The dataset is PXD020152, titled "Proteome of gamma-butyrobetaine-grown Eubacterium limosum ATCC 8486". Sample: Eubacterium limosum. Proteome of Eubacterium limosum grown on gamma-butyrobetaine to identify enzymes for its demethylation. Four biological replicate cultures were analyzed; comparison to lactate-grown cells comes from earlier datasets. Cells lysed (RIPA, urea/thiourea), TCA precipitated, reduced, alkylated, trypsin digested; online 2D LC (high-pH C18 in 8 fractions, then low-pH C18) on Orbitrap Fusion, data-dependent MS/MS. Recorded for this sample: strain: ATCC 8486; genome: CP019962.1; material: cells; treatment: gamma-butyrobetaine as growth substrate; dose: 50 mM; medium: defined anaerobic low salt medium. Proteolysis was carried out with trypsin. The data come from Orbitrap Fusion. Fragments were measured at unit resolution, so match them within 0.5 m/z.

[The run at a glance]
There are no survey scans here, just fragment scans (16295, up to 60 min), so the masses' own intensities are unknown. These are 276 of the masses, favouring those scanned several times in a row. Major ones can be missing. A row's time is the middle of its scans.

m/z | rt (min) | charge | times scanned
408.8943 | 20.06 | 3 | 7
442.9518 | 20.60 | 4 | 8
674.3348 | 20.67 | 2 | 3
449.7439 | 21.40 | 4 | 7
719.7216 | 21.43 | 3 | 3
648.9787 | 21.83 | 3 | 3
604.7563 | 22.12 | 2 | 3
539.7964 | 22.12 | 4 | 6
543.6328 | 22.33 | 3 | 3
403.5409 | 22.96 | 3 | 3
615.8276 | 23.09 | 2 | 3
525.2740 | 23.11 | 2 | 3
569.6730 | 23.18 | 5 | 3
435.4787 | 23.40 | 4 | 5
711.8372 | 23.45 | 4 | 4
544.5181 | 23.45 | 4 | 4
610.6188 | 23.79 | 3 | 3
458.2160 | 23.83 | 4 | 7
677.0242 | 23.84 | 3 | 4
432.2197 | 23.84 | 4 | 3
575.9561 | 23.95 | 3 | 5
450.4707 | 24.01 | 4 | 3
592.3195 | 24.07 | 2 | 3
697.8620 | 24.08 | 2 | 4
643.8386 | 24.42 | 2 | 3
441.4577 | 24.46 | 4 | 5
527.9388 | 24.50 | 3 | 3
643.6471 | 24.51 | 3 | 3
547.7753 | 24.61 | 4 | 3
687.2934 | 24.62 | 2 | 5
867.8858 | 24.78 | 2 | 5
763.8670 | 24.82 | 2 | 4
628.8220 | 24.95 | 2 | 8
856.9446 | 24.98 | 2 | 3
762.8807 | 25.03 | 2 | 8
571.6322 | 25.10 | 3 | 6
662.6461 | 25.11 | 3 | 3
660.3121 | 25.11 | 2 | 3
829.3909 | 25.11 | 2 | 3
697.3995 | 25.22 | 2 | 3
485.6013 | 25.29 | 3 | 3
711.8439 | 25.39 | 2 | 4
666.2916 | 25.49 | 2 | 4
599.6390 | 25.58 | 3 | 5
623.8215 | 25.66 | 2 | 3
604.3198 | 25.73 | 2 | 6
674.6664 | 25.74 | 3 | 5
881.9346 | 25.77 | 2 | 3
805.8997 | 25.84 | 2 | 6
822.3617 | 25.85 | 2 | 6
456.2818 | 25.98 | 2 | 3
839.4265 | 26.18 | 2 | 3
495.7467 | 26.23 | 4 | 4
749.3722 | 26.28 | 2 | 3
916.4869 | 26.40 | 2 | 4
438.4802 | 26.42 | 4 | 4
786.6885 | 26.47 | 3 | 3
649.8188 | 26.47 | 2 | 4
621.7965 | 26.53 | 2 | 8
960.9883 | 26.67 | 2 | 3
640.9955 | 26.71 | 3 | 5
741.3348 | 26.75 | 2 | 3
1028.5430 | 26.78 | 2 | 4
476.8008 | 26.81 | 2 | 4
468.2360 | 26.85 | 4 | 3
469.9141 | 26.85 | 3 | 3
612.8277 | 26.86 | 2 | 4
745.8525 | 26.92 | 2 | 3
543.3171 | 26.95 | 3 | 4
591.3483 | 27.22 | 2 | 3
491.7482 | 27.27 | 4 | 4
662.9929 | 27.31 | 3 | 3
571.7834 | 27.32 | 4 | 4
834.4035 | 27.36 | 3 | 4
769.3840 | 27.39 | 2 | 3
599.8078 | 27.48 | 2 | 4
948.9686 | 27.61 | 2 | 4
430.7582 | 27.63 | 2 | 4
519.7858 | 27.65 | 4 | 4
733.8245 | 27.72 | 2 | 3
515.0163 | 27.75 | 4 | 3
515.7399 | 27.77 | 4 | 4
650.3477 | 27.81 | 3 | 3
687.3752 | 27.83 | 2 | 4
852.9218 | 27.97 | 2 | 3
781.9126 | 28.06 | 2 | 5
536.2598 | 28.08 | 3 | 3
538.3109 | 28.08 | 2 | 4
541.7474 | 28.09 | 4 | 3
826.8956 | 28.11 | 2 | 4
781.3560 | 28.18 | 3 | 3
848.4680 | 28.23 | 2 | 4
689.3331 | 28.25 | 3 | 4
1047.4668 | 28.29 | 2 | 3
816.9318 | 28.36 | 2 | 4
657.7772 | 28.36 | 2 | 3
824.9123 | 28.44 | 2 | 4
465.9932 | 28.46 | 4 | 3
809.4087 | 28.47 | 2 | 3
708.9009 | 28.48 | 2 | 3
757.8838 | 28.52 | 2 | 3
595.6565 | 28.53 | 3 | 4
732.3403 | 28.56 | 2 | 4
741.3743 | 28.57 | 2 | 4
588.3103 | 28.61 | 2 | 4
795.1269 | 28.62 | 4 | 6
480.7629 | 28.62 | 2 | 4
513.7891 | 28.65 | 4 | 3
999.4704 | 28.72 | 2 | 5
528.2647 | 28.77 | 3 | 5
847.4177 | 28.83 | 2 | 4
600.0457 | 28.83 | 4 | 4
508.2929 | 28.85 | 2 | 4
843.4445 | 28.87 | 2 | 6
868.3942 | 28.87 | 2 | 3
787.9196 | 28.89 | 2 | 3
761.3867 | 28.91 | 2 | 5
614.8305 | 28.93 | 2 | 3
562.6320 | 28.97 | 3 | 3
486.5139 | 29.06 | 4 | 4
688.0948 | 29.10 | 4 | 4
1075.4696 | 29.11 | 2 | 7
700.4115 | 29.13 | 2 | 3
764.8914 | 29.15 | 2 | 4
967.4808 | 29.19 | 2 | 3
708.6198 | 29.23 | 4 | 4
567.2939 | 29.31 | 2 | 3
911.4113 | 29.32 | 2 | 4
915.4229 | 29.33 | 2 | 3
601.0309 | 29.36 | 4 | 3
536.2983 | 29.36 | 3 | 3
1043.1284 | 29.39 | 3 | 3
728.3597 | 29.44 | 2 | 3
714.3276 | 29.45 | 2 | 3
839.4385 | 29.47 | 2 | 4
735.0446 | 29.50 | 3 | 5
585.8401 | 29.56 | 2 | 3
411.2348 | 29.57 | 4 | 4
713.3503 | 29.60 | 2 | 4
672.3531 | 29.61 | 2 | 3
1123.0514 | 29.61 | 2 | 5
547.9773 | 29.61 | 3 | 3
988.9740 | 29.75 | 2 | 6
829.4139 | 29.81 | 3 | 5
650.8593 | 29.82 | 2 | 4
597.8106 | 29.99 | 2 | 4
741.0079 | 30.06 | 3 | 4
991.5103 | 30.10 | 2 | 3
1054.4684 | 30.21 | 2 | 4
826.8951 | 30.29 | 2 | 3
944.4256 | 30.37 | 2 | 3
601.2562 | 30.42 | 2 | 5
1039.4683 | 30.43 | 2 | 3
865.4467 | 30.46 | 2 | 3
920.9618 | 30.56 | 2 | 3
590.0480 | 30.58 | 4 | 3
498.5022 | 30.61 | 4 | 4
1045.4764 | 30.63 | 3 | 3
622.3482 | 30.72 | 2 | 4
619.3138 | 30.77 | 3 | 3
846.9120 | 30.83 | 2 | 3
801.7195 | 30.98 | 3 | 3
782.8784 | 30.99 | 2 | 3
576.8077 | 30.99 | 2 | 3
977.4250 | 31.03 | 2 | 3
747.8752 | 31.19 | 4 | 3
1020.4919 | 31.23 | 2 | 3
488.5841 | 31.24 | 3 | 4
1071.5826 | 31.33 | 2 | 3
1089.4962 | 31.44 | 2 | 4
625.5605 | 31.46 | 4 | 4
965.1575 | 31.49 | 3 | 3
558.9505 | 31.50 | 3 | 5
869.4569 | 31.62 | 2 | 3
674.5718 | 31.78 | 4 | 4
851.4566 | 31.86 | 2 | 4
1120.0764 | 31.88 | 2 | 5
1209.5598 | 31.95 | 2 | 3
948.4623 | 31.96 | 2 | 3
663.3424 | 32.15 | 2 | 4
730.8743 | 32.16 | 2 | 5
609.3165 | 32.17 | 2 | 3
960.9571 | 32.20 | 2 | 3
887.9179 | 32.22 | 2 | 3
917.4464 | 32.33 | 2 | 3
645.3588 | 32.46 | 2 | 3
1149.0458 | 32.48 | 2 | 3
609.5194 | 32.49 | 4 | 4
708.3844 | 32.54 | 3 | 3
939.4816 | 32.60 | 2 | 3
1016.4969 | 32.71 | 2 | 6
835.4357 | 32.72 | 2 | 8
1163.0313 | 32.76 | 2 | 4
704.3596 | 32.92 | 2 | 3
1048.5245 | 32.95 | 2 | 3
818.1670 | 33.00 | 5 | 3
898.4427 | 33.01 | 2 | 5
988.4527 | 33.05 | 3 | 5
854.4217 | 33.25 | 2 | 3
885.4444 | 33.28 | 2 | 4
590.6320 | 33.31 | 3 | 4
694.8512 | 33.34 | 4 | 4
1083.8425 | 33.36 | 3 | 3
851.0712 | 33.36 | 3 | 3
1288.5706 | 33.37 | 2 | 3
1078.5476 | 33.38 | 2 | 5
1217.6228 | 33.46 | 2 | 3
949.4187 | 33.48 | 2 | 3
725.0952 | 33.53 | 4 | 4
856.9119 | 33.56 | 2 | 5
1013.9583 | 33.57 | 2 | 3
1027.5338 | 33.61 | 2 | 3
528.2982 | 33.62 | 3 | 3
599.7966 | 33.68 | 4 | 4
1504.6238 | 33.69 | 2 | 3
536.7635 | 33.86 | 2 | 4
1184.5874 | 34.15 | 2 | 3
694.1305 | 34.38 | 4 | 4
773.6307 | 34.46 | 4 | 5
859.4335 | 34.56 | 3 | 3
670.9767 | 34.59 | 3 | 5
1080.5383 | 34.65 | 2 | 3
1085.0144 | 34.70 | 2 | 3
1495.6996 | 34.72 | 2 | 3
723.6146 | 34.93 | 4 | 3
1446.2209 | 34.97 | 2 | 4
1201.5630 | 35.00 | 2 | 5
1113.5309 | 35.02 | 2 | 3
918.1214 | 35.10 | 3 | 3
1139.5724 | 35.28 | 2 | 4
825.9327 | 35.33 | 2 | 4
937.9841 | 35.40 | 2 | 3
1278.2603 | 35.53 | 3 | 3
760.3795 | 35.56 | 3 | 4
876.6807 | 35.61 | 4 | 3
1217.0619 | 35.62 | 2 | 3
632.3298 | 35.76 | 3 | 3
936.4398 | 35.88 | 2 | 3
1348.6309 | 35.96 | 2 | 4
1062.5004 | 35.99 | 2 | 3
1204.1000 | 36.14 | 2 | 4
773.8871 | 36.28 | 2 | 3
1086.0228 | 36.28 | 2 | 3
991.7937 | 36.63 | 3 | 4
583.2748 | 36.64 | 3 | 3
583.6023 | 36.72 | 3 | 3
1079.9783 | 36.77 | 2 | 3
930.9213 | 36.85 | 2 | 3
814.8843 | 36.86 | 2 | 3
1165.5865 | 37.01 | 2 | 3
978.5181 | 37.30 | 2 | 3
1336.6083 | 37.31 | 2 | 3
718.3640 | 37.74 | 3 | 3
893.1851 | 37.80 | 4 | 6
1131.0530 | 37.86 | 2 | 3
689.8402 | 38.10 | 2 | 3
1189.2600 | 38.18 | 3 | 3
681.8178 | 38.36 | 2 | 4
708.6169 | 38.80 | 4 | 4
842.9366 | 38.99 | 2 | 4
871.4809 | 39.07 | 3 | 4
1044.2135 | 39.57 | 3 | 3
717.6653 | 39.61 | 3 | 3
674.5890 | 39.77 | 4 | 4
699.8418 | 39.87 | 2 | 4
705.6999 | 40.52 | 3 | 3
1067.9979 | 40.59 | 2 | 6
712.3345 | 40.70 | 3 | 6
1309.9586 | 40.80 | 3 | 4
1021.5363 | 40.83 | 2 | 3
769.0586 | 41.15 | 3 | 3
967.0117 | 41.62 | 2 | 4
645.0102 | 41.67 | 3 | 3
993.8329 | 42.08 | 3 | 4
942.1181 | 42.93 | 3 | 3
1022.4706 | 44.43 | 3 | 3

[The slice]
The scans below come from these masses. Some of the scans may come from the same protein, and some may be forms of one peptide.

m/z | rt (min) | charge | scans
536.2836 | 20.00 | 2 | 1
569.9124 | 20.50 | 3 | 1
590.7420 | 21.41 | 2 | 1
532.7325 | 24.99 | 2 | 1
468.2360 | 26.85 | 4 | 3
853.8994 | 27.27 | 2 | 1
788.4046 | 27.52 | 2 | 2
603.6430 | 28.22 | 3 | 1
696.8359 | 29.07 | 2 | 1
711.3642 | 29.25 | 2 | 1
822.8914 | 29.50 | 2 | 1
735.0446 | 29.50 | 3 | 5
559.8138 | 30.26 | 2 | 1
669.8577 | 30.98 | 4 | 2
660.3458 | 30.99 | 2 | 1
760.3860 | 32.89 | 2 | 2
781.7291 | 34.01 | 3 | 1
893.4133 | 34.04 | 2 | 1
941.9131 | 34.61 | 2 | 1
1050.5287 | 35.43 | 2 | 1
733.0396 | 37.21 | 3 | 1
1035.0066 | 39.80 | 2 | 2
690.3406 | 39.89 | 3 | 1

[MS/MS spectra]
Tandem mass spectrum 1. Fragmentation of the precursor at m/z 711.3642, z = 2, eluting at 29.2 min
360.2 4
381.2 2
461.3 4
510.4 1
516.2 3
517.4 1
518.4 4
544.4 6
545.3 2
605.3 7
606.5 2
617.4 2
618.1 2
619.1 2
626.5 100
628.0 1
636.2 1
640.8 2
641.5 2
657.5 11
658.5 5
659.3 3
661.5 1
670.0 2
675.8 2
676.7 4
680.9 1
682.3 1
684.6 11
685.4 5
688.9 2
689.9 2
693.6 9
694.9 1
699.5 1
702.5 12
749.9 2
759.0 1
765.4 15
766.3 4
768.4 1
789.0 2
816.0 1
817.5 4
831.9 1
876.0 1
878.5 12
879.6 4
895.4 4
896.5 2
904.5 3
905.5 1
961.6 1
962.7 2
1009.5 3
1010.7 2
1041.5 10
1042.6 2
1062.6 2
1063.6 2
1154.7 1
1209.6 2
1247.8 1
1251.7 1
Candidates:
1) GLPLYIC(cam)SGTGQR: confident
Ions assigned: [(626.5, "y11^2"), (765.4, "y7"), (878.5, "y8"), (702.5, "precursor-18^2"), (657.5, "b6"), (1041.5, "y9"), (605.3, "y6"), (544.4, "b5"), (658.5, "b6+i"), (879.6, "y8+i"), (518.4, "y5"), (461.3, "y4"), (766.3, "y7+i"), (360.2, "y3"), (817.5, "b7"), (904.5, "b8"), (617.4, "y11-18^2"), (606.5, "y6+i"), (1042.6, "y9+i"), (545.3, "b5+i"), (905.5, "b8+i")]

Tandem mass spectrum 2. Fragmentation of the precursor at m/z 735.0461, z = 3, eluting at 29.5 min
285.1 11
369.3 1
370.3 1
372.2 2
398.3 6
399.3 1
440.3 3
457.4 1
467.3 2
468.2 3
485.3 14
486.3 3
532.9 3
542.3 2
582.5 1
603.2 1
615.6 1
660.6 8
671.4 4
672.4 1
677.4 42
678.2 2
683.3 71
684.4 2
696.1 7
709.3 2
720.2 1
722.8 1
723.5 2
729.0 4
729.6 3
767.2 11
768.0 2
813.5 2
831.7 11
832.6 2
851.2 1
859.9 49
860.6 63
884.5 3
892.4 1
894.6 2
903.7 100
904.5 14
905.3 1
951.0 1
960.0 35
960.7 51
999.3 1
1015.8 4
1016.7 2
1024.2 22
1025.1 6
Candidates:
1) GVQISGEAAAGVVAERPEMFGK: probable
Ions assigned: [(903.7, "y18^2"), (683.3, "y20^3"), (859.9, "y17^2"), (960.0, "y19^2"), (1024.2, "y20^2"), (485.3, "b5"), (831.7, "y16^2"), (285.1, "b3"), (767.2, "y15^2"), (660.6, "y12^2"), (696.1, "y13^2"), (398.3, "b4"), (671.4, "b7"), (729.0, "precursor-18^3"), (468.2, "b5-17"), (884.5, "b10"), (532.9, "y9^2"), (486.3, "b5+i"), (894.6, "y18-18^2"), (467.3, "b5-18"), (813.5, "b9"), (399.3, "b4+i"), (672.4, "b7+i")]

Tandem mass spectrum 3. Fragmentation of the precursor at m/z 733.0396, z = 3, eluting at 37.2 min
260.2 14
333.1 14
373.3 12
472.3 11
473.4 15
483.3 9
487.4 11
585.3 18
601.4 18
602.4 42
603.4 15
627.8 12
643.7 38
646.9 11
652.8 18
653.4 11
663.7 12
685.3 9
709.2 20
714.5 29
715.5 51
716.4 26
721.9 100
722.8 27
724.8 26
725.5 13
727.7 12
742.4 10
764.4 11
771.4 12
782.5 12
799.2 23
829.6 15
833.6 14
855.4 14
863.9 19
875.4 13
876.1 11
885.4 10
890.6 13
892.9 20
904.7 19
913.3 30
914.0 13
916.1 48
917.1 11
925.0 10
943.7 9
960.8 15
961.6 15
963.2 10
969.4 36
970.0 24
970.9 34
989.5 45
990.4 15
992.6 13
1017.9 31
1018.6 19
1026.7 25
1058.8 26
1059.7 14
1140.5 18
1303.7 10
Candidates:
1) KTNQIEDYFDNDLEVLLK: confident
Ions assigned: [(969.4, "b16^2"), (913.3, "b15^2"), (714.5, "b6 or y6"), (799.2, "b13^2"), (863.9, "y14^2 or b14^2"), (601.4, "y5"), (585.3, "b5"), (829.6, "y7"), (260.2, "y2"), (992.6, "b8"), (373.3, "y3"), (627.8, "b10^2"), (472.3, "b4 or y4"), (742.4, "b12^2 or y12^2"), (685.3, "b11^2 or y11^2"), (943.7, "y8")]

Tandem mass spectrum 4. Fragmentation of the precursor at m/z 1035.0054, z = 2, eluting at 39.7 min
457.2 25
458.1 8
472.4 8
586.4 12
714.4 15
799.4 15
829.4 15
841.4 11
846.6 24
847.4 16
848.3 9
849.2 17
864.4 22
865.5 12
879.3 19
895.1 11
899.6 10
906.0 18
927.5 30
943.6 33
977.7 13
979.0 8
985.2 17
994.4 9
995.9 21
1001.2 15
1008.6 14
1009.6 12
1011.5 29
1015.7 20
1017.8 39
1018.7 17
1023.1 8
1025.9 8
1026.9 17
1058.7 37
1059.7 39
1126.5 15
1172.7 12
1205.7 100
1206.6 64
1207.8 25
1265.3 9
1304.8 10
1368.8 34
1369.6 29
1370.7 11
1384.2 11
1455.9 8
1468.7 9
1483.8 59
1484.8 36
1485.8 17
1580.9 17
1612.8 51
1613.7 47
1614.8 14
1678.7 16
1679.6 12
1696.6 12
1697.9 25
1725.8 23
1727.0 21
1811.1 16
Compared with scan 3, this peptide measures about 128.10 Da lighter. The peaks in common include scan 3's y7 and y8. Shifted by that mass: that scan's b5 to 457.2 (b4 here), b8 to 864.4 (b7 here).
Candidates:
1) TNQIEDYFDNDLEVLLK: confident
Ions assigned: [(1205.7, "y10"), (1206.6, "y10+i"), (1483.8, "y12"), (1612.8, "y13"), (1613.7, "y13+i"), (1058.7, "y9"), (1484.8, "y12+i"), (1368.8, "y11"), (943.6, "y8"), (927.5, "y15^2"), (1011.5, "b8"), (1369.6, "y11+i"), (457.2, "b4"), (1725.8, "y14"), (864.4, "b7"), (1727.0, "y14+i"), (1678.7, "b14-18"), (1126.5, "b9"), (714.4, "y6"), (829.4, "y7"), (586.4, "b5"), (865.5, "b7+i"), (1679.6, "b14-18+i"), (1696.6, "b14"), (1468.7, "b12"), (994.4, "b8-17"), (458.1, "b4+i"), (1025.9, "precursor-18^2"), (472.4, "y4")]

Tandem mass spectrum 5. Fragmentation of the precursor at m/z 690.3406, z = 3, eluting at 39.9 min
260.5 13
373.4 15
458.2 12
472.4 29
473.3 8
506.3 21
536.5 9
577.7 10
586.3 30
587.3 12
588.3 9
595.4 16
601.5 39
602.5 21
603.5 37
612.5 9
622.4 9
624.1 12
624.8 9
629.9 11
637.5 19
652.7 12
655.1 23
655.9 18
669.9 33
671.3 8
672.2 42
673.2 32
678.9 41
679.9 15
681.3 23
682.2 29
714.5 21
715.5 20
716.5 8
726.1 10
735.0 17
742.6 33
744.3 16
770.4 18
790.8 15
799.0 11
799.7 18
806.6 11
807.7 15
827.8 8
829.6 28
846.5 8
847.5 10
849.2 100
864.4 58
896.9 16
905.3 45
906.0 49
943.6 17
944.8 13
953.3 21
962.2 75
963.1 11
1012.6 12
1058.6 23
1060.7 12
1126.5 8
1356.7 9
The same neutral mass as scan 4, at another charge and at about the same time. Shared peaks include scan 4's b5, b7, b9, y4, y6, y7, y8 and y9.
Candidates:
1) TNQIEDYFDNDLEVLLK: confident
Ions assigned: [(849.2, "b14^2"), (962.2, "b16^2"), (864.4, "b7"), (905.3, "b15^2"), (601.5, "y5"), (603.5, "y10^2"), (742.6, "y12^2"), (586.3, "b5"), (472.4, "y4"), (829.6, "y7"), (1058.6, "y9"), (506.3, "b8^2"), (714.5, "y6"), (799.7, "b13^2"), (943.6, "y8"), (735.0, "b12^2"), (373.4, "y3"), (587.3, "b5+i"), (1126.5, "b9"), (473.3, "y4+i")]

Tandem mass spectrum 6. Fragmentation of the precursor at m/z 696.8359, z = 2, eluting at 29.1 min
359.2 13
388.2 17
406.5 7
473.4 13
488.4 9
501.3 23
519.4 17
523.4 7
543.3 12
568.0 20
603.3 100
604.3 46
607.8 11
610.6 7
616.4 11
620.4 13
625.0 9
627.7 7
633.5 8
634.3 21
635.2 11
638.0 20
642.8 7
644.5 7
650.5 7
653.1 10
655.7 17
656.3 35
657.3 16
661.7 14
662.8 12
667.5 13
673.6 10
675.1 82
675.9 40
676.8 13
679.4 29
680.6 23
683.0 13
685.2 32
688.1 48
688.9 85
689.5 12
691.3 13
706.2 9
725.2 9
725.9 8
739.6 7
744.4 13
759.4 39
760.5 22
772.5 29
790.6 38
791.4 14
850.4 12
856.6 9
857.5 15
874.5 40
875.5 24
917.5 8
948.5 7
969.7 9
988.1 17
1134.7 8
Candidates:
1) EEFIDGVN(deam)EALR: confident
Ions assigned: [(603.3, "y5"), (688.1, "precursor-18^2"), (604.3, "y5+i"), (874.5, "y8"), (759.4, "y7"), (772.5, "b7-18"), (875.5, "y8+i"), (501.3, "b4-18"), (760.5, "y7+i"), (634.3, "b5"), (568.0, "y10^2"), (388.2, "b3-18"), (519.4, "b4"), (691.3, "b6"), (359.2, "y3"), (635.2, "b5+i"), (616.4, "b5-18"), (488.4, "y4"), (1134.7, "y10")]

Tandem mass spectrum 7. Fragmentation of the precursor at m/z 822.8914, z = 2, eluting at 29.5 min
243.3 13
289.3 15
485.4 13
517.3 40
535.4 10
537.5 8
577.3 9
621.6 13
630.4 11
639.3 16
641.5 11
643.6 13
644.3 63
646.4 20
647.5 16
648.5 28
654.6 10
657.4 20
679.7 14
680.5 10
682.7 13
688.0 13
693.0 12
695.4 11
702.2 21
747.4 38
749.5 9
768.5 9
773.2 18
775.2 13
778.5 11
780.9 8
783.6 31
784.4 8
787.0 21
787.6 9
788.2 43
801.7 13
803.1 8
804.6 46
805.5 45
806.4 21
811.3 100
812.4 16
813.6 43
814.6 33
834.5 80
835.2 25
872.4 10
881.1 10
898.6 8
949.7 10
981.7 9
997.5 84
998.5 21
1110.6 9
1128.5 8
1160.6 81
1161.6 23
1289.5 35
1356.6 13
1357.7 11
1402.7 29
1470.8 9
Candidates:
1) IELEYYSTEDLNR: confident
Ions assigned: [(997.5, "y8"), (1160.6, "y9"), (834.5, "y7"), (813.6, "precursor-18^2"), (517.3, "y4"), (747.4, "y6"), (1289.5, "y10"), (1402.7, "y11"), (648.5, "b5"), (1161.6, "y9+i"), (998.5, "y8+i"), (646.4, "y5"), (289.3, "y2"), (485.4, "b4"), (243.3, "b2"), (1356.6, "b11"), (1357.7, "b11+i"), (630.4, "b5-18"), (1470.8, "b12"), (1110.6, "b9-18"), (1128.5, "b9")]

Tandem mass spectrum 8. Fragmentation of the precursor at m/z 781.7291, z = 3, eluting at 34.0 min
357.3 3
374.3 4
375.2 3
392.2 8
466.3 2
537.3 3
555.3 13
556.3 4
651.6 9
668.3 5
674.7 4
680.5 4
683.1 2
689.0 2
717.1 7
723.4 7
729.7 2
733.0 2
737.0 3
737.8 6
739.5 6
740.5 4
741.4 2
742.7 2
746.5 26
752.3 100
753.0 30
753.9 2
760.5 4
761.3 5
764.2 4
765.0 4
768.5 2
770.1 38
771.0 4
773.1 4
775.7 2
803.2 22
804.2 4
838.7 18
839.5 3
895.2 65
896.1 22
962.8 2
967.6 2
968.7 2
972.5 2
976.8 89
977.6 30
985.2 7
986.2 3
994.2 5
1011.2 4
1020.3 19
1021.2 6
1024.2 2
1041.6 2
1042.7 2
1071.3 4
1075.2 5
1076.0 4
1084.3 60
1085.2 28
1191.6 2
Candidates:
1) DKLPEDVTLDHLDIALYSQSA: confident
Ions assigned: [(752.3, "b20^3"), (976.8, "b17^2"), (895.2, "b16^2"), (1084.3, "b19^2"), (746.5, "b13^2"), (803.2, "b14^2"), (1020.3, "b18^2"), (838.7, "b15^2"), (555.3, "y5"), (651.6, "b17^3"), (392.2, "y4"), (739.5, "y7"), (994.2, "y18^2"), (668.3, "y6"), (374.3, "y4-18"), (556.3, "y5+i"), (740.5, "y7+i"), (537.3, "y5-18"), (357.3, "b3")]

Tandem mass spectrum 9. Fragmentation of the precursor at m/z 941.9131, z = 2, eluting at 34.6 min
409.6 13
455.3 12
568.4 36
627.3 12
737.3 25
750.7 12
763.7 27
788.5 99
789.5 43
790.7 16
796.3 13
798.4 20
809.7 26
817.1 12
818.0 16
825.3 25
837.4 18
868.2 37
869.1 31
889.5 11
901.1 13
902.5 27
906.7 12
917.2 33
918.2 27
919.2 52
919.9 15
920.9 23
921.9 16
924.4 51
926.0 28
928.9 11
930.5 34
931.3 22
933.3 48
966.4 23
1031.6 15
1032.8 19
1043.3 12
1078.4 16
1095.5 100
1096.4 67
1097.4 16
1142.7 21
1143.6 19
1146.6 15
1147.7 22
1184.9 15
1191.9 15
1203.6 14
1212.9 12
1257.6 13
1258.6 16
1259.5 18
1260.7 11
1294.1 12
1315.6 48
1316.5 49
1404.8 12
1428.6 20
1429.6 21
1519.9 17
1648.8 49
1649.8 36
Candidates:
1) ILDLLGYENDGSNDESE: confident
Ions assigned: [(1095.5, "y10"), (788.5, "b7"), (1096.4, "y10+i"), (1316.5, "y12+i"), (1648.8, "b15"), (1315.6, "y12"), (933.3, "precursor-18^2"), (789.5, "b7+i"), (1649.8, "b15+i"), (568.4, "b5"), (737.3, "y7"), (966.4, "y9"), (1429.6, "y13+i"), (1428.6, "y13"), (1519.9, "b14"), (1258.6, "y11"), (1078.4, "y10-17"), (1031.6, "b9"), (1146.6, "b10"), (1203.6, "b11"), (455.3, "b4"), (1404.8, "b13")]

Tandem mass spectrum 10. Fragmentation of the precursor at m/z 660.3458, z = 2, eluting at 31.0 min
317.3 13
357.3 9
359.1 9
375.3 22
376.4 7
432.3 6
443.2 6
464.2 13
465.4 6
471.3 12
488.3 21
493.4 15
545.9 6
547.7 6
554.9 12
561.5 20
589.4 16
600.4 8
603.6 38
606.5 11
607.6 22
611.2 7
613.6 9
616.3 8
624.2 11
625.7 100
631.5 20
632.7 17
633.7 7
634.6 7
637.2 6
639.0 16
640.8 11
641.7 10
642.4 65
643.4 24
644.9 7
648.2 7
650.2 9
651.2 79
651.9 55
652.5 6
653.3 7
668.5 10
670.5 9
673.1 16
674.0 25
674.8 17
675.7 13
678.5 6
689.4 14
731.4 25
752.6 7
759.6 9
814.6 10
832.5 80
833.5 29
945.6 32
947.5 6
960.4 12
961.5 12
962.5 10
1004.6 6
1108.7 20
Candidates:
1) NPYITAVEDGLK: confident
Ions assigned: [(832.5, "y8"), (651.2, "precursor-18^2"), (642.4, "b6-18"), (603.6, "y11^2"), (945.6, "y9"), (833.5, "y8+i"), (731.4, "y7"), (375.3, "b3"), (488.3, "b4"), (561.5, "y5"), (1108.7, "y10"), (589.4, "b5"), (317.3, "y3"), (471.3, "b4-17"), (554.9, "y10^2"), (759.6, "b7"), (357.3, "b3-18 or y7-18^2"), (376.4, "b3+i"), (432.3, "y4"), (545.9, "y10-18^2")]

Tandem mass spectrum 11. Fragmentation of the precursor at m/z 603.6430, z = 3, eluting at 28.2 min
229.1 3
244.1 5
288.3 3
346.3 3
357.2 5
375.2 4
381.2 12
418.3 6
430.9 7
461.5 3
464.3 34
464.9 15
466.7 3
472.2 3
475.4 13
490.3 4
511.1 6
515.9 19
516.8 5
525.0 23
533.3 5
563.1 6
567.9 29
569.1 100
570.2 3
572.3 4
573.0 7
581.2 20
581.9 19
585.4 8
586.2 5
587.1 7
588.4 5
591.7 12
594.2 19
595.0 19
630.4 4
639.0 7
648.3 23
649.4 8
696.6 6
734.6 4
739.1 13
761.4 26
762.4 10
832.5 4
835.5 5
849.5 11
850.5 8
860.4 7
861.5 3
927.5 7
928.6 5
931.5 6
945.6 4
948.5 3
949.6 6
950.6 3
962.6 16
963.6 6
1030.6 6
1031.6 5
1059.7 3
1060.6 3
Candidates:
1) ELNEHGVGLVLDDGVSR: confident
Ions assigned: [(761.4, "y7"), (648.3, "y6"), (525.0, "b10^2"), (581.2, "b11^2"), (594.2, "y12^2"), (515.9, "y10^2 or b10-18^2"), (475.4, "b9^2"), (381.2, "y7^2 or b7-18^2"), (762.4, "y7+i"), (649.4, "y6+i"), (639.0, "b12^2"), (860.4, "y8"), (430.9, "y8^2"), (696.6, "b13^2"), (418.3, "y4"), (949.6, "b9"), (357.2, "b3"), (533.3, "y5"), (861.5, "y8+i"), (950.6, "b9+i")]

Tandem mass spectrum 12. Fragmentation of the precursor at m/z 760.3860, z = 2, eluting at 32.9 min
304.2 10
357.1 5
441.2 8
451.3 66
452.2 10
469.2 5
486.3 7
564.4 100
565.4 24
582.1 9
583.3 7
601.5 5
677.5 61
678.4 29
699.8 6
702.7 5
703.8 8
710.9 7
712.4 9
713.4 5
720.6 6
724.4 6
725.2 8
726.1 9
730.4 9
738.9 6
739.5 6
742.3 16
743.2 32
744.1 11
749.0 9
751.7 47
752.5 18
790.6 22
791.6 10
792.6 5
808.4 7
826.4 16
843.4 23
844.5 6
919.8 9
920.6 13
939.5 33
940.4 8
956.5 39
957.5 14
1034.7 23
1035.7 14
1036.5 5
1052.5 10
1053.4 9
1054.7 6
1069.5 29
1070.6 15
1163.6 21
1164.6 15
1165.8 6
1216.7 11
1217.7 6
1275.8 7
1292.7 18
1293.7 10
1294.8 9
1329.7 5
Candidates:
1) LNEEDEIILFER: confident
Ions assigned: [(564.4, "y4"), (451.3, "y3"), (677.5, "y5"), (751.7, "precursor-18^2"), (956.5, "b8"), (939.5, "b8-17"), (678.4, "y5+i"), (1069.5, "b9"), (565.4, "y4+i"), (843.4, "b7"), (1034.7, "y8"), (790.6, "y6"), (1163.6, "y9"), (1292.7, "y10"), (826.4, "b7-17"), (1070.6, "b9+i"), (1164.6, "y9+i"), (1035.7, "y8+i"), (957.5, "b8+i"), (1216.7, "b10"), (452.2, "y3+i"), (1052.5, "b9-17"), (791.6, "y6+i"), (304.2, "y2"), (1293.7, "y10+i"), (712.4, "b6-18"), (730.4, "b6"), (940.4, "b8-17+i"), (1275.8, "y10-17"), (486.3, "b4"), (1217.7, "b10+i"), (844.5, "b7+i"), (601.5, "b5"), (469.2, "b4-17"), (357.1, "b3")]

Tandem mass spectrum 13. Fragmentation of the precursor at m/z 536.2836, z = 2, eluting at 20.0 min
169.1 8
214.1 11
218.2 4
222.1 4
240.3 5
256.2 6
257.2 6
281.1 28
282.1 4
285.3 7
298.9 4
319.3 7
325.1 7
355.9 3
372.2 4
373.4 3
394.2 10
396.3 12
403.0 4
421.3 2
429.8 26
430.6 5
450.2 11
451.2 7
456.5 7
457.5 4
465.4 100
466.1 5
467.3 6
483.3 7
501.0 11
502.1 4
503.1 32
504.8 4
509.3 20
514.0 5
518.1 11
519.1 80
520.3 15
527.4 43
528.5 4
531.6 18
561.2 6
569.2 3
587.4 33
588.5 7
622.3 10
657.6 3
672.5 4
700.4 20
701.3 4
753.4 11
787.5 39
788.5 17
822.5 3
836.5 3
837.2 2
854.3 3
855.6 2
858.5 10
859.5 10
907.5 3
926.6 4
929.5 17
Candidates:
1) AAAASIHMTAK: confident
Ions assigned: [(465.4, "y9^2"), (527.4, "precursor-18^2"), (787.5, "y7"), (587.4, "y5"), (429.8, "y8^2"), (700.4, "y6"), (929.5, "y9"), (788.5, "y7+i"), (753.4, "b8"), (450.2, "y4"), (214.1, "b3"), (501.0, "y10^2"), (622.3, "b7"), (858.5, "y8"), (394.2, "y7^2"), (319.3, "y3"), (588.5, "y5+i"), (257.2, "a4"), (467.3, "b6-18"), (372.2, "b5"), (701.3, "y6+i"), (218.2, "y2"), (907.5, "b10-18"), (836.5, "b9-18")]

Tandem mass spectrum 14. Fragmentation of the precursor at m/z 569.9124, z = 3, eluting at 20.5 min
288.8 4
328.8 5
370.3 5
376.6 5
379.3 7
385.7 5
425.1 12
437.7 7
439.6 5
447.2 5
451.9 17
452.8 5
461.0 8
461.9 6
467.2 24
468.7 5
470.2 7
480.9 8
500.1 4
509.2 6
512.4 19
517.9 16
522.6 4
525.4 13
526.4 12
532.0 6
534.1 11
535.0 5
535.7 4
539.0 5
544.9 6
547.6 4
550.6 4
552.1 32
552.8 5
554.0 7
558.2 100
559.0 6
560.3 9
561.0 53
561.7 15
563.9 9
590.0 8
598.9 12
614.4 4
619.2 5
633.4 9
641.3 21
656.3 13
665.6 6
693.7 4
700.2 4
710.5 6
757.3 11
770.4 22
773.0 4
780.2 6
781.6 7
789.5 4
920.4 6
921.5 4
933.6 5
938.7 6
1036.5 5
Candidates:
1) EKETGETYEESYDK: confident
Ions assigned: [(467.2, "y7^2"), (770.4, "y6"), (641.3, "y5"), (512.4, "y4"), (517.9, "y8^2"), (525.4, "b9-18^2"), (656.3, "b6-18"), (425.1, "y3"), (598.9, "b10^2"), (757.3, "b7-18"), (534.1, "b9^2"), (563.9, "precursor-18^3"), (633.4, "b11-18^2")]

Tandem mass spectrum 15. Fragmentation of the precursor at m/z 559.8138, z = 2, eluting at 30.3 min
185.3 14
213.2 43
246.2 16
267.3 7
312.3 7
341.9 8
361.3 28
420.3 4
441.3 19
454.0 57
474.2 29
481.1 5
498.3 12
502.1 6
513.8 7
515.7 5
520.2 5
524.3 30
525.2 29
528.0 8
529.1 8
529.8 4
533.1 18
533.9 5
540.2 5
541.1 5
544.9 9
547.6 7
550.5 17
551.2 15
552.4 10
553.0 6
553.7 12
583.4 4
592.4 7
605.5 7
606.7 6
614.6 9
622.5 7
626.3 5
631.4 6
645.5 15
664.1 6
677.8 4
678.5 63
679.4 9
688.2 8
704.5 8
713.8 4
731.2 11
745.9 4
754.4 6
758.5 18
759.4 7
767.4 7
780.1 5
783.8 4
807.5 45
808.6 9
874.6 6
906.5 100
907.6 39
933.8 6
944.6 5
Candidates:
1) IVVEGFLN(deam)AR: confident
Ions assigned: [(906.5, "y8"), (678.5, "y6"), (454.0, "y8^2"), (807.5, "y7"), (213.2, "b2"), (907.6, "y8+i"), (474.2, "y4"), (361.3, "y3"), (441.3, "b4"), (758.5, "b7"), (246.2, "y2"), (645.5, "b6"), (185.3, "a2"), (498.3, "b5"), (808.6, "y7+i"), (679.4, "y6+i"), (312.3, "b3"), (759.4, "b7+i"), (944.6, "b9")]

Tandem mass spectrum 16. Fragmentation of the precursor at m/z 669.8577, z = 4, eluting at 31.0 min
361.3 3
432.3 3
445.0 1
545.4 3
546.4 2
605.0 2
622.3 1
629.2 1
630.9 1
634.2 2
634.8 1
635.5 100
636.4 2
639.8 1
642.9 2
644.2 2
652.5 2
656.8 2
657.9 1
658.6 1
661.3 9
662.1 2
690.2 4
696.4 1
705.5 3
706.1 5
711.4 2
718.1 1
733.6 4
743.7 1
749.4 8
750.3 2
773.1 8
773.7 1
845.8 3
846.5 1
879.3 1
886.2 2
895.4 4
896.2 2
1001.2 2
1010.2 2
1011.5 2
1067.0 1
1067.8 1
Candidates:
1) EHGILQPLVVRPENN(deam)GYTIIAGER: possible
2) EHGILQPLVVRPEN(deam)NGYTIIAGER: unlikely
The peaks do not settle the modification site.
Ions assigned, taking the likeliest candidate: [(895.4, "y16^2"), (545.4, "y5"), (432.3, "y4"), (361.3, "y3"), (845.8, "y15^2"), (1001.2, "b18-18^2"), (605.0, "y11^2"), (546.4, "y5+i")]

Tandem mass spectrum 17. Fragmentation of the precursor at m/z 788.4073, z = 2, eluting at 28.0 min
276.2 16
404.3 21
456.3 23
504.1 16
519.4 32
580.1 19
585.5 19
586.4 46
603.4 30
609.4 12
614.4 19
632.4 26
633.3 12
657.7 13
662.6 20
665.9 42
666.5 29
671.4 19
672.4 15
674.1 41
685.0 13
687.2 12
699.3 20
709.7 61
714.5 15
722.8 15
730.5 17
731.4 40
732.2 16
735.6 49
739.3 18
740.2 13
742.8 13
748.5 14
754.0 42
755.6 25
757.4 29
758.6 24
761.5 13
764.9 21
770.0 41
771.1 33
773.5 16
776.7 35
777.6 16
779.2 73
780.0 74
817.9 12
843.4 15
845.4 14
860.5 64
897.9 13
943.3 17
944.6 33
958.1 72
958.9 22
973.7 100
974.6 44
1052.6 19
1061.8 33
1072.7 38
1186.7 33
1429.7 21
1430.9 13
Candidates:
1) ASAC(cam)NVIEVIDKEK: confident
Ions assigned: [(973.7, "y8"), (779.2, "precursor-18^2"), (860.5, "y7"), (709.7, "y12^2"), (586.4, "b6-17"), (974.6, "y8+i"), (674.1, "y11^2"), (731.4, "y6"), (1072.7, "y9"), (944.6, "b9"), (1186.7, "y10"), (519.4, "y4"), (603.4, "b6"), (632.4, "y5"), (404.3, "y3"), (1429.7, "b13"), (699.3, "b7-17"), (614.4, "y5-18"), (276.2, "y2"), (732.2, "y6+i"), (714.5, "y6-17"), (845.4, "b8"), (1430.9, "b13+i"), (633.3, "y5+i")]

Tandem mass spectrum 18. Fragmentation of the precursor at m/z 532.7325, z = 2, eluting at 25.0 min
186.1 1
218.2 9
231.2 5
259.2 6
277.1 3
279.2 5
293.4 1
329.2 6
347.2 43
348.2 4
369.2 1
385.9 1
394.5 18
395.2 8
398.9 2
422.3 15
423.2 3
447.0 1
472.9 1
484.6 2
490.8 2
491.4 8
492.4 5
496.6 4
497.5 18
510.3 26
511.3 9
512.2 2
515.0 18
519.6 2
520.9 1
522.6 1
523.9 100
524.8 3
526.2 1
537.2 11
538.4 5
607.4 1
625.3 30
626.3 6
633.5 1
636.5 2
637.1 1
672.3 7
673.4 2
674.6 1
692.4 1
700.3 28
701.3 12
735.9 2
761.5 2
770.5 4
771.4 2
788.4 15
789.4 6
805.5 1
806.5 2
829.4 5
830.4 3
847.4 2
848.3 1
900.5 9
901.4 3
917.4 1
Candidates:
1) EFYDYEAK: confident
Ions assigned: [(523.9, "precursor-18^2"), (347.2, "y3"), (625.3, "y5"), (700.3, "b5-18"), (510.3, "y4"), (394.5, "y6^2"), (788.4, "y6"), (422.3, "b3-18"), (701.3, "b5-18+i"), (537.2, "b4-18"), (511.3, "y4+i"), (900.5, "b7-18"), (218.2, "y2"), (259.2, "b2-18"), (789.4, "y6+i"), (329.2, "y3-18"), (626.3, "y5+i"), (829.4, "b6-18"), (538.4, "b4-18+i"), (770.5, "y6-18"), (830.4, "b6-18+i"), (277.1, "b2"), (847.4, "b6"), (848.3, "b6+i")]

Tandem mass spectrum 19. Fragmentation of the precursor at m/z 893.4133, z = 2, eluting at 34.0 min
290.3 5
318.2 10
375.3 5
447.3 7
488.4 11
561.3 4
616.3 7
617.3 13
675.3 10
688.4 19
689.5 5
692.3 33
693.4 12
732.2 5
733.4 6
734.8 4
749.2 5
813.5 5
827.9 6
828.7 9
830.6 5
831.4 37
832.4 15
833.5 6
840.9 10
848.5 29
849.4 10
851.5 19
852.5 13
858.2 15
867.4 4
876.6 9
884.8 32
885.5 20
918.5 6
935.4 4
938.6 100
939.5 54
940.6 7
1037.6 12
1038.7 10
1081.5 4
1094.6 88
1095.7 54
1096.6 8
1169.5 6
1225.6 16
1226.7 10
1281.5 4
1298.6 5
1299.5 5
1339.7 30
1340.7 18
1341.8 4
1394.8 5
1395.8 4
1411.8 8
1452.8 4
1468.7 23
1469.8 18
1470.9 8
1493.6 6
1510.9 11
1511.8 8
Candidates:
1) MWENMGVSYAELVEK: confident
Ions assigned: [(938.6, "y8"), (1094.6, "y10"), (939.5, "y8+i"), (1095.7, "y10+i"), (831.4, "b7-17"), (692.3, "b5"), (884.8, "precursor-18^2"), (1339.7, "y12"), (848.5, "b7"), (1468.7, "y13"), (851.5, "y7"), (688.4, "y6"), (1469.8, "y13+i"), (1340.7, "y12+i"), (1225.6, "y11"), (832.4, "b7-17+i"), (852.5, "y7+i"), (617.3, "y5"), (693.4, "b5+i"), (1037.6, "y9"), (1510.9, "b13"), (488.4, "y4"), (849.4, "b7+i"), (318.2, "b2"), (675.3, "b5-17"), (1226.7, "y11+i"), (1038.7, "y9+i"), (1411.8, "b12"), (1511.8, "b13+i"), (447.3, "b3"), (827.9, "y14^2"), (1169.5, "b10"), (918.5, "b8-17"), (1493.6, "b13-17"), (375.3, "y3"), (732.2, "b6-17"), (749.2, "b6"), (689.5, "y6+i"), (290.3, "a2"), (1299.5, "b11+i"), (1298.6, "b11"), (561.3, "b4"), (1081.5, "b9-17"), (1281.5, "b11-17"), (734.8, "y13^2"), (935.4, "b8")]

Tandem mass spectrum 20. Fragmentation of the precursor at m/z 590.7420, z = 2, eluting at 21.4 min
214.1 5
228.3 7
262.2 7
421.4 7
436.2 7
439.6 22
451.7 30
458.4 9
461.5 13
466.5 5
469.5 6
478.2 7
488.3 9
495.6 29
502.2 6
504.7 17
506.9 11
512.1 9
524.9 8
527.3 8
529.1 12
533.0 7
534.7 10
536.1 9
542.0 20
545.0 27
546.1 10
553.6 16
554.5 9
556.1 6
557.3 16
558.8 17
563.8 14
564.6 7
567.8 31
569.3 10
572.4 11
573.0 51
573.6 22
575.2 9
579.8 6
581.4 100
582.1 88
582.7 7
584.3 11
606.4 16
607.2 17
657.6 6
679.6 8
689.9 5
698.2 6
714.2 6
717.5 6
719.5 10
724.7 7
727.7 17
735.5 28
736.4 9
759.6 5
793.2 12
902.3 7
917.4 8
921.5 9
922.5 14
Candidates:
1) DGSWEQDTDK: confident
Ions assigned: [(581.4, "precursor-18^2"), (735.5, "y6"), (504.7, "y8^2"), (557.3, "b5-18"), (606.4, "y5"), (461.5, "y7^2"), (575.2, "b5"), (921.5, "y7"), (736.4, "y6+i"), (902.3, "b8-17"), (478.2, "y4"), (262.2, "y2")]

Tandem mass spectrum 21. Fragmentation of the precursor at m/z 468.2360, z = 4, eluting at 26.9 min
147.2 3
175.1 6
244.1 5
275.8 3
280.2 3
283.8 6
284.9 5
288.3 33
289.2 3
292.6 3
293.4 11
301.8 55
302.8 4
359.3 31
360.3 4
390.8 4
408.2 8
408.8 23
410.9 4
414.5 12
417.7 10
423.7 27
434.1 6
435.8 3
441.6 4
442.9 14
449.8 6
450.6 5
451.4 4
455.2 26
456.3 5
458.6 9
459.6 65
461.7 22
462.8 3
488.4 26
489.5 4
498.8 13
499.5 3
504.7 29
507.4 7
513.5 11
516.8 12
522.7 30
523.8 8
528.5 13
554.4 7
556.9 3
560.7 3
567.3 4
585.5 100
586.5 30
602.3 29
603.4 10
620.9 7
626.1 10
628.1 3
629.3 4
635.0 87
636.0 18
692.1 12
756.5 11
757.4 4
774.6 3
Candidates:
1) AHNREEFIDGVNEALR: confident
Ions assigned: [(585.5, "b10^2"), (635.0, "b11^2"), (301.8, "y5^2"), (288.3, "y2"), (359.3, "y3"), (602.3, "y5"), (504.7, "b13^3"), (423.7, "b11^3"), (488.4, "y4"), (461.7, "b12^3"), (442.9, "b7^2"), (528.5, "b14^3"), (516.8, "y13^3"), (692.1, "b12^2"), (756.5, "b13^2"), (626.1, "b11-18^2"), (603.4, "y5+i"), (175.1, "y1"), (489.5, "y4+i"), (360.3, "y3+i"), (774.6, "y13^2"), (556.9, "b9^2"), (499.5, "b8^2")]

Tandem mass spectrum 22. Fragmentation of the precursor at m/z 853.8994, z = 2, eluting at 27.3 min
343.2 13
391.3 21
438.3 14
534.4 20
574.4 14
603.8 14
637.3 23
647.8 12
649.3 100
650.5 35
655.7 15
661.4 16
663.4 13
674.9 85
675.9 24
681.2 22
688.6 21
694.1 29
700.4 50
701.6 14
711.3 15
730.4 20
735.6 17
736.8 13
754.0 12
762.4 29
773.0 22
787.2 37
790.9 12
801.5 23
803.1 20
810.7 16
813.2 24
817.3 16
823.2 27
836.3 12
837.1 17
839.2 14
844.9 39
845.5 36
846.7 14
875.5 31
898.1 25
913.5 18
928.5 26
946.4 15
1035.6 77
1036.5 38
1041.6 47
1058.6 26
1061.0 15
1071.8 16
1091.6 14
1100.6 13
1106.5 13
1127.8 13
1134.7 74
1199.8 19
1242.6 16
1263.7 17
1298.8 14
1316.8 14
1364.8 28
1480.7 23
Candidates:
1) LNDTEVC(cam)LIDSGNEK: confident
Ions assigned: [(649.3, "y6"), (1035.6, "y9"), (1134.7, "y10"), (1041.6, "b9-17"), (844.9, "precursor-18^2"), (1036.5, "y9+i"), (650.5, "y6+i"), (875.5, "y8"), (762.4, "y7"), (1364.8, "y12"), (928.5, "b8-17"), (1058.6, "b9"), (534.4, "y5"), (1263.7, "y11"), (1242.6, "b11-18"), (438.3, "y8^2"), (343.2, "b3")]

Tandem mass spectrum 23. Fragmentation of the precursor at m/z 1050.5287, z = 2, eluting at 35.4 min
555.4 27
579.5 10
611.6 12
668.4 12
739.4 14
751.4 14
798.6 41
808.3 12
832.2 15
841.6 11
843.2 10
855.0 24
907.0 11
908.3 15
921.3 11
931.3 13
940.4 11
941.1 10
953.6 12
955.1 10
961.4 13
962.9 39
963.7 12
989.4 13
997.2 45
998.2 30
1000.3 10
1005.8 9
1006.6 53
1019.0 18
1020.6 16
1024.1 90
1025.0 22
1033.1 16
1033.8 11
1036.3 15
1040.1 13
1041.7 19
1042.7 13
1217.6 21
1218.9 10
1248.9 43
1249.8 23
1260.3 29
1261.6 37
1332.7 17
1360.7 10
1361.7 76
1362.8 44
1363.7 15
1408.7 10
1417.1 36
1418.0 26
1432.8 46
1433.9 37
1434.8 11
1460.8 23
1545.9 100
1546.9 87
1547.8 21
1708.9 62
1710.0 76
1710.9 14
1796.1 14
Relative to scan 8, the neutral mass is about 243.12 Da lighter. Recurring here: scan 8's y5, y6 and y7. Shifted by that mass, divided by the ion's charge: that scan's b17^2 to 855.0 (b15^2 here).
Candidates:
1) LPEDVTLDHLDIALYSQSA: confident
Ions assigned: [(1545.9, "b14"), (1546.9, "y14"), (1361.7, "b12"), (1710.0, "b15+i"), (1708.9, "b15"), (1432.8, "b13"), (1362.8, "b12+i"), (1433.9, "b13+i"), (555.4, "y5"), (855.0, "b15^2"), (1217.6, "y11"), (1547.8, "y14+i"), (1041.7, "precursor-18^2"), (1332.7, "y12"), (1020.6, "b9"), (739.4, "y7"), (1796.1, "b16"), (668.4, "y6")]

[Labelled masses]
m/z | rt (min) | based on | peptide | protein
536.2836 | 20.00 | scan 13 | AAAASIHMTAK | Permease (A0A0U3FW37)
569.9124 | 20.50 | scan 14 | EKETGETYEESYDK | CoA-disulfide reductase (A0AAC9QU30)
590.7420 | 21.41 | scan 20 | DGSWEQDTDK | ddl
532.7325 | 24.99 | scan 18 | EFYDYEAK | ddl
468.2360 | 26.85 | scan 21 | AHNREEFIDGVNEALR | ddl
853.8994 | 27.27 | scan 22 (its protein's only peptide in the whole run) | LNDTEVC(cam)LIDSGNEK | MBL fold metallo-hydrolase (A0AAC9QX84) (rests on one peptide)
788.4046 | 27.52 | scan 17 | ASAC(cam)NVIEVIDKEK | ddl
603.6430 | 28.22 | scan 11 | ELNEHGVGLVLDDGVSR | CoA-disulfide reductase (A0AAC9QU30)
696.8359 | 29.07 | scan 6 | EEFIDGVN(deam)EALR | ddl
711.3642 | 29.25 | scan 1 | GLPLYIC(cam)SGTGQR | CoA-disulfide reductase (A0AAC9QU30)
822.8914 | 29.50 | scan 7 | IELEYYSTEDLNR | Chromosome partitioning protein ParB (A0AAC9QRV2)
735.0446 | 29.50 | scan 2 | GVQISGEAAAGVVAERPEMFGK | Permease (A0A0U3FW37)
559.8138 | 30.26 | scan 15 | IVVEGFLN(deam)AR | ddl
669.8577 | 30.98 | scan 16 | EHGILQPLVVRPENN(deam)GYTIIAGER (uncertain) | Chromosome partitioning protein ParB (A0AAC9QRV2), if the peptide is right
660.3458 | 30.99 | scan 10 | NPYITAVEDGLK | Chromosome partitioning protein ParB (A0AAC9QRV2)
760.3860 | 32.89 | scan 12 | LNEEDEIILFER | CoA-disulfide reductase (A0AAC9QU30)
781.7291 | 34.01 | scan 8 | DKLPEDVTLDHLDIALYSQSA | Fur family transcriptional regulator (A0A0U3G785)
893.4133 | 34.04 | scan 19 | MWENMGVSYAELVEK | ddl
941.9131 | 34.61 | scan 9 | ILDLLGYENDGSNDESE | Chromosome partitioning protein ParB (A0AAC9QRV2)
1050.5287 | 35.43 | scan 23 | LPEDVTLDHLDIALYSQSA | Fur family transcriptional regulator (A0A0U3G785)
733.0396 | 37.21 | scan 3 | KTNQIEDYFDNDLEVLLK | Fur family transcriptional regulator (A0A0U3G785)
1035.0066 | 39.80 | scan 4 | TNQIEDYFDNDLEVLLK | Fur family transcriptional regulator (A0A0U3G785)
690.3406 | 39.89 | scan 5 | TNQIEDYFDNDLEVLLK | Fur family transcriptional regulator (A0A0U3G785)

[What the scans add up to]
- Scans 1, 11, 12 and 14: 4 peptides of CoA-disulfide reductase (B2M23_09010, A0AAC9QU30). These scans cover residues 23-34, 94-107, 201-217 and 513-525 of its 560 residues.
- Scans 2 and 13: 2 peptides of Permease (B2M23_17650, A0A0U3FW37). These scans cover residues 26-47 and 112-122 of its 157 residues.
- Scans 3, 4, 5, 8 and 23: 4 peptides of Fur family transcriptional regulator (B2M23_10235, A0A0U3G785). These scans cover residues 97-114 and 119-139 of its 139 residues.
- Scans 6, 15, 17, 18, 19, 20 and 21: 7 peptides of D-alanine--D-alanine ligase (ddl, A0A6N2Z8H5). These scans cover residues 184-197, 223-232, 349-364, 369-378, 404-411 and 484-498 of its 510 residues.
- Scans 7, 9 and 10: 3 peptides of Chromosome partitioning protein ParB (B2M23_03130, A0AAC9QRV2). These scans cover residues 241-252 and 270-299 of its 299 residues. Scan 16 may belong here too.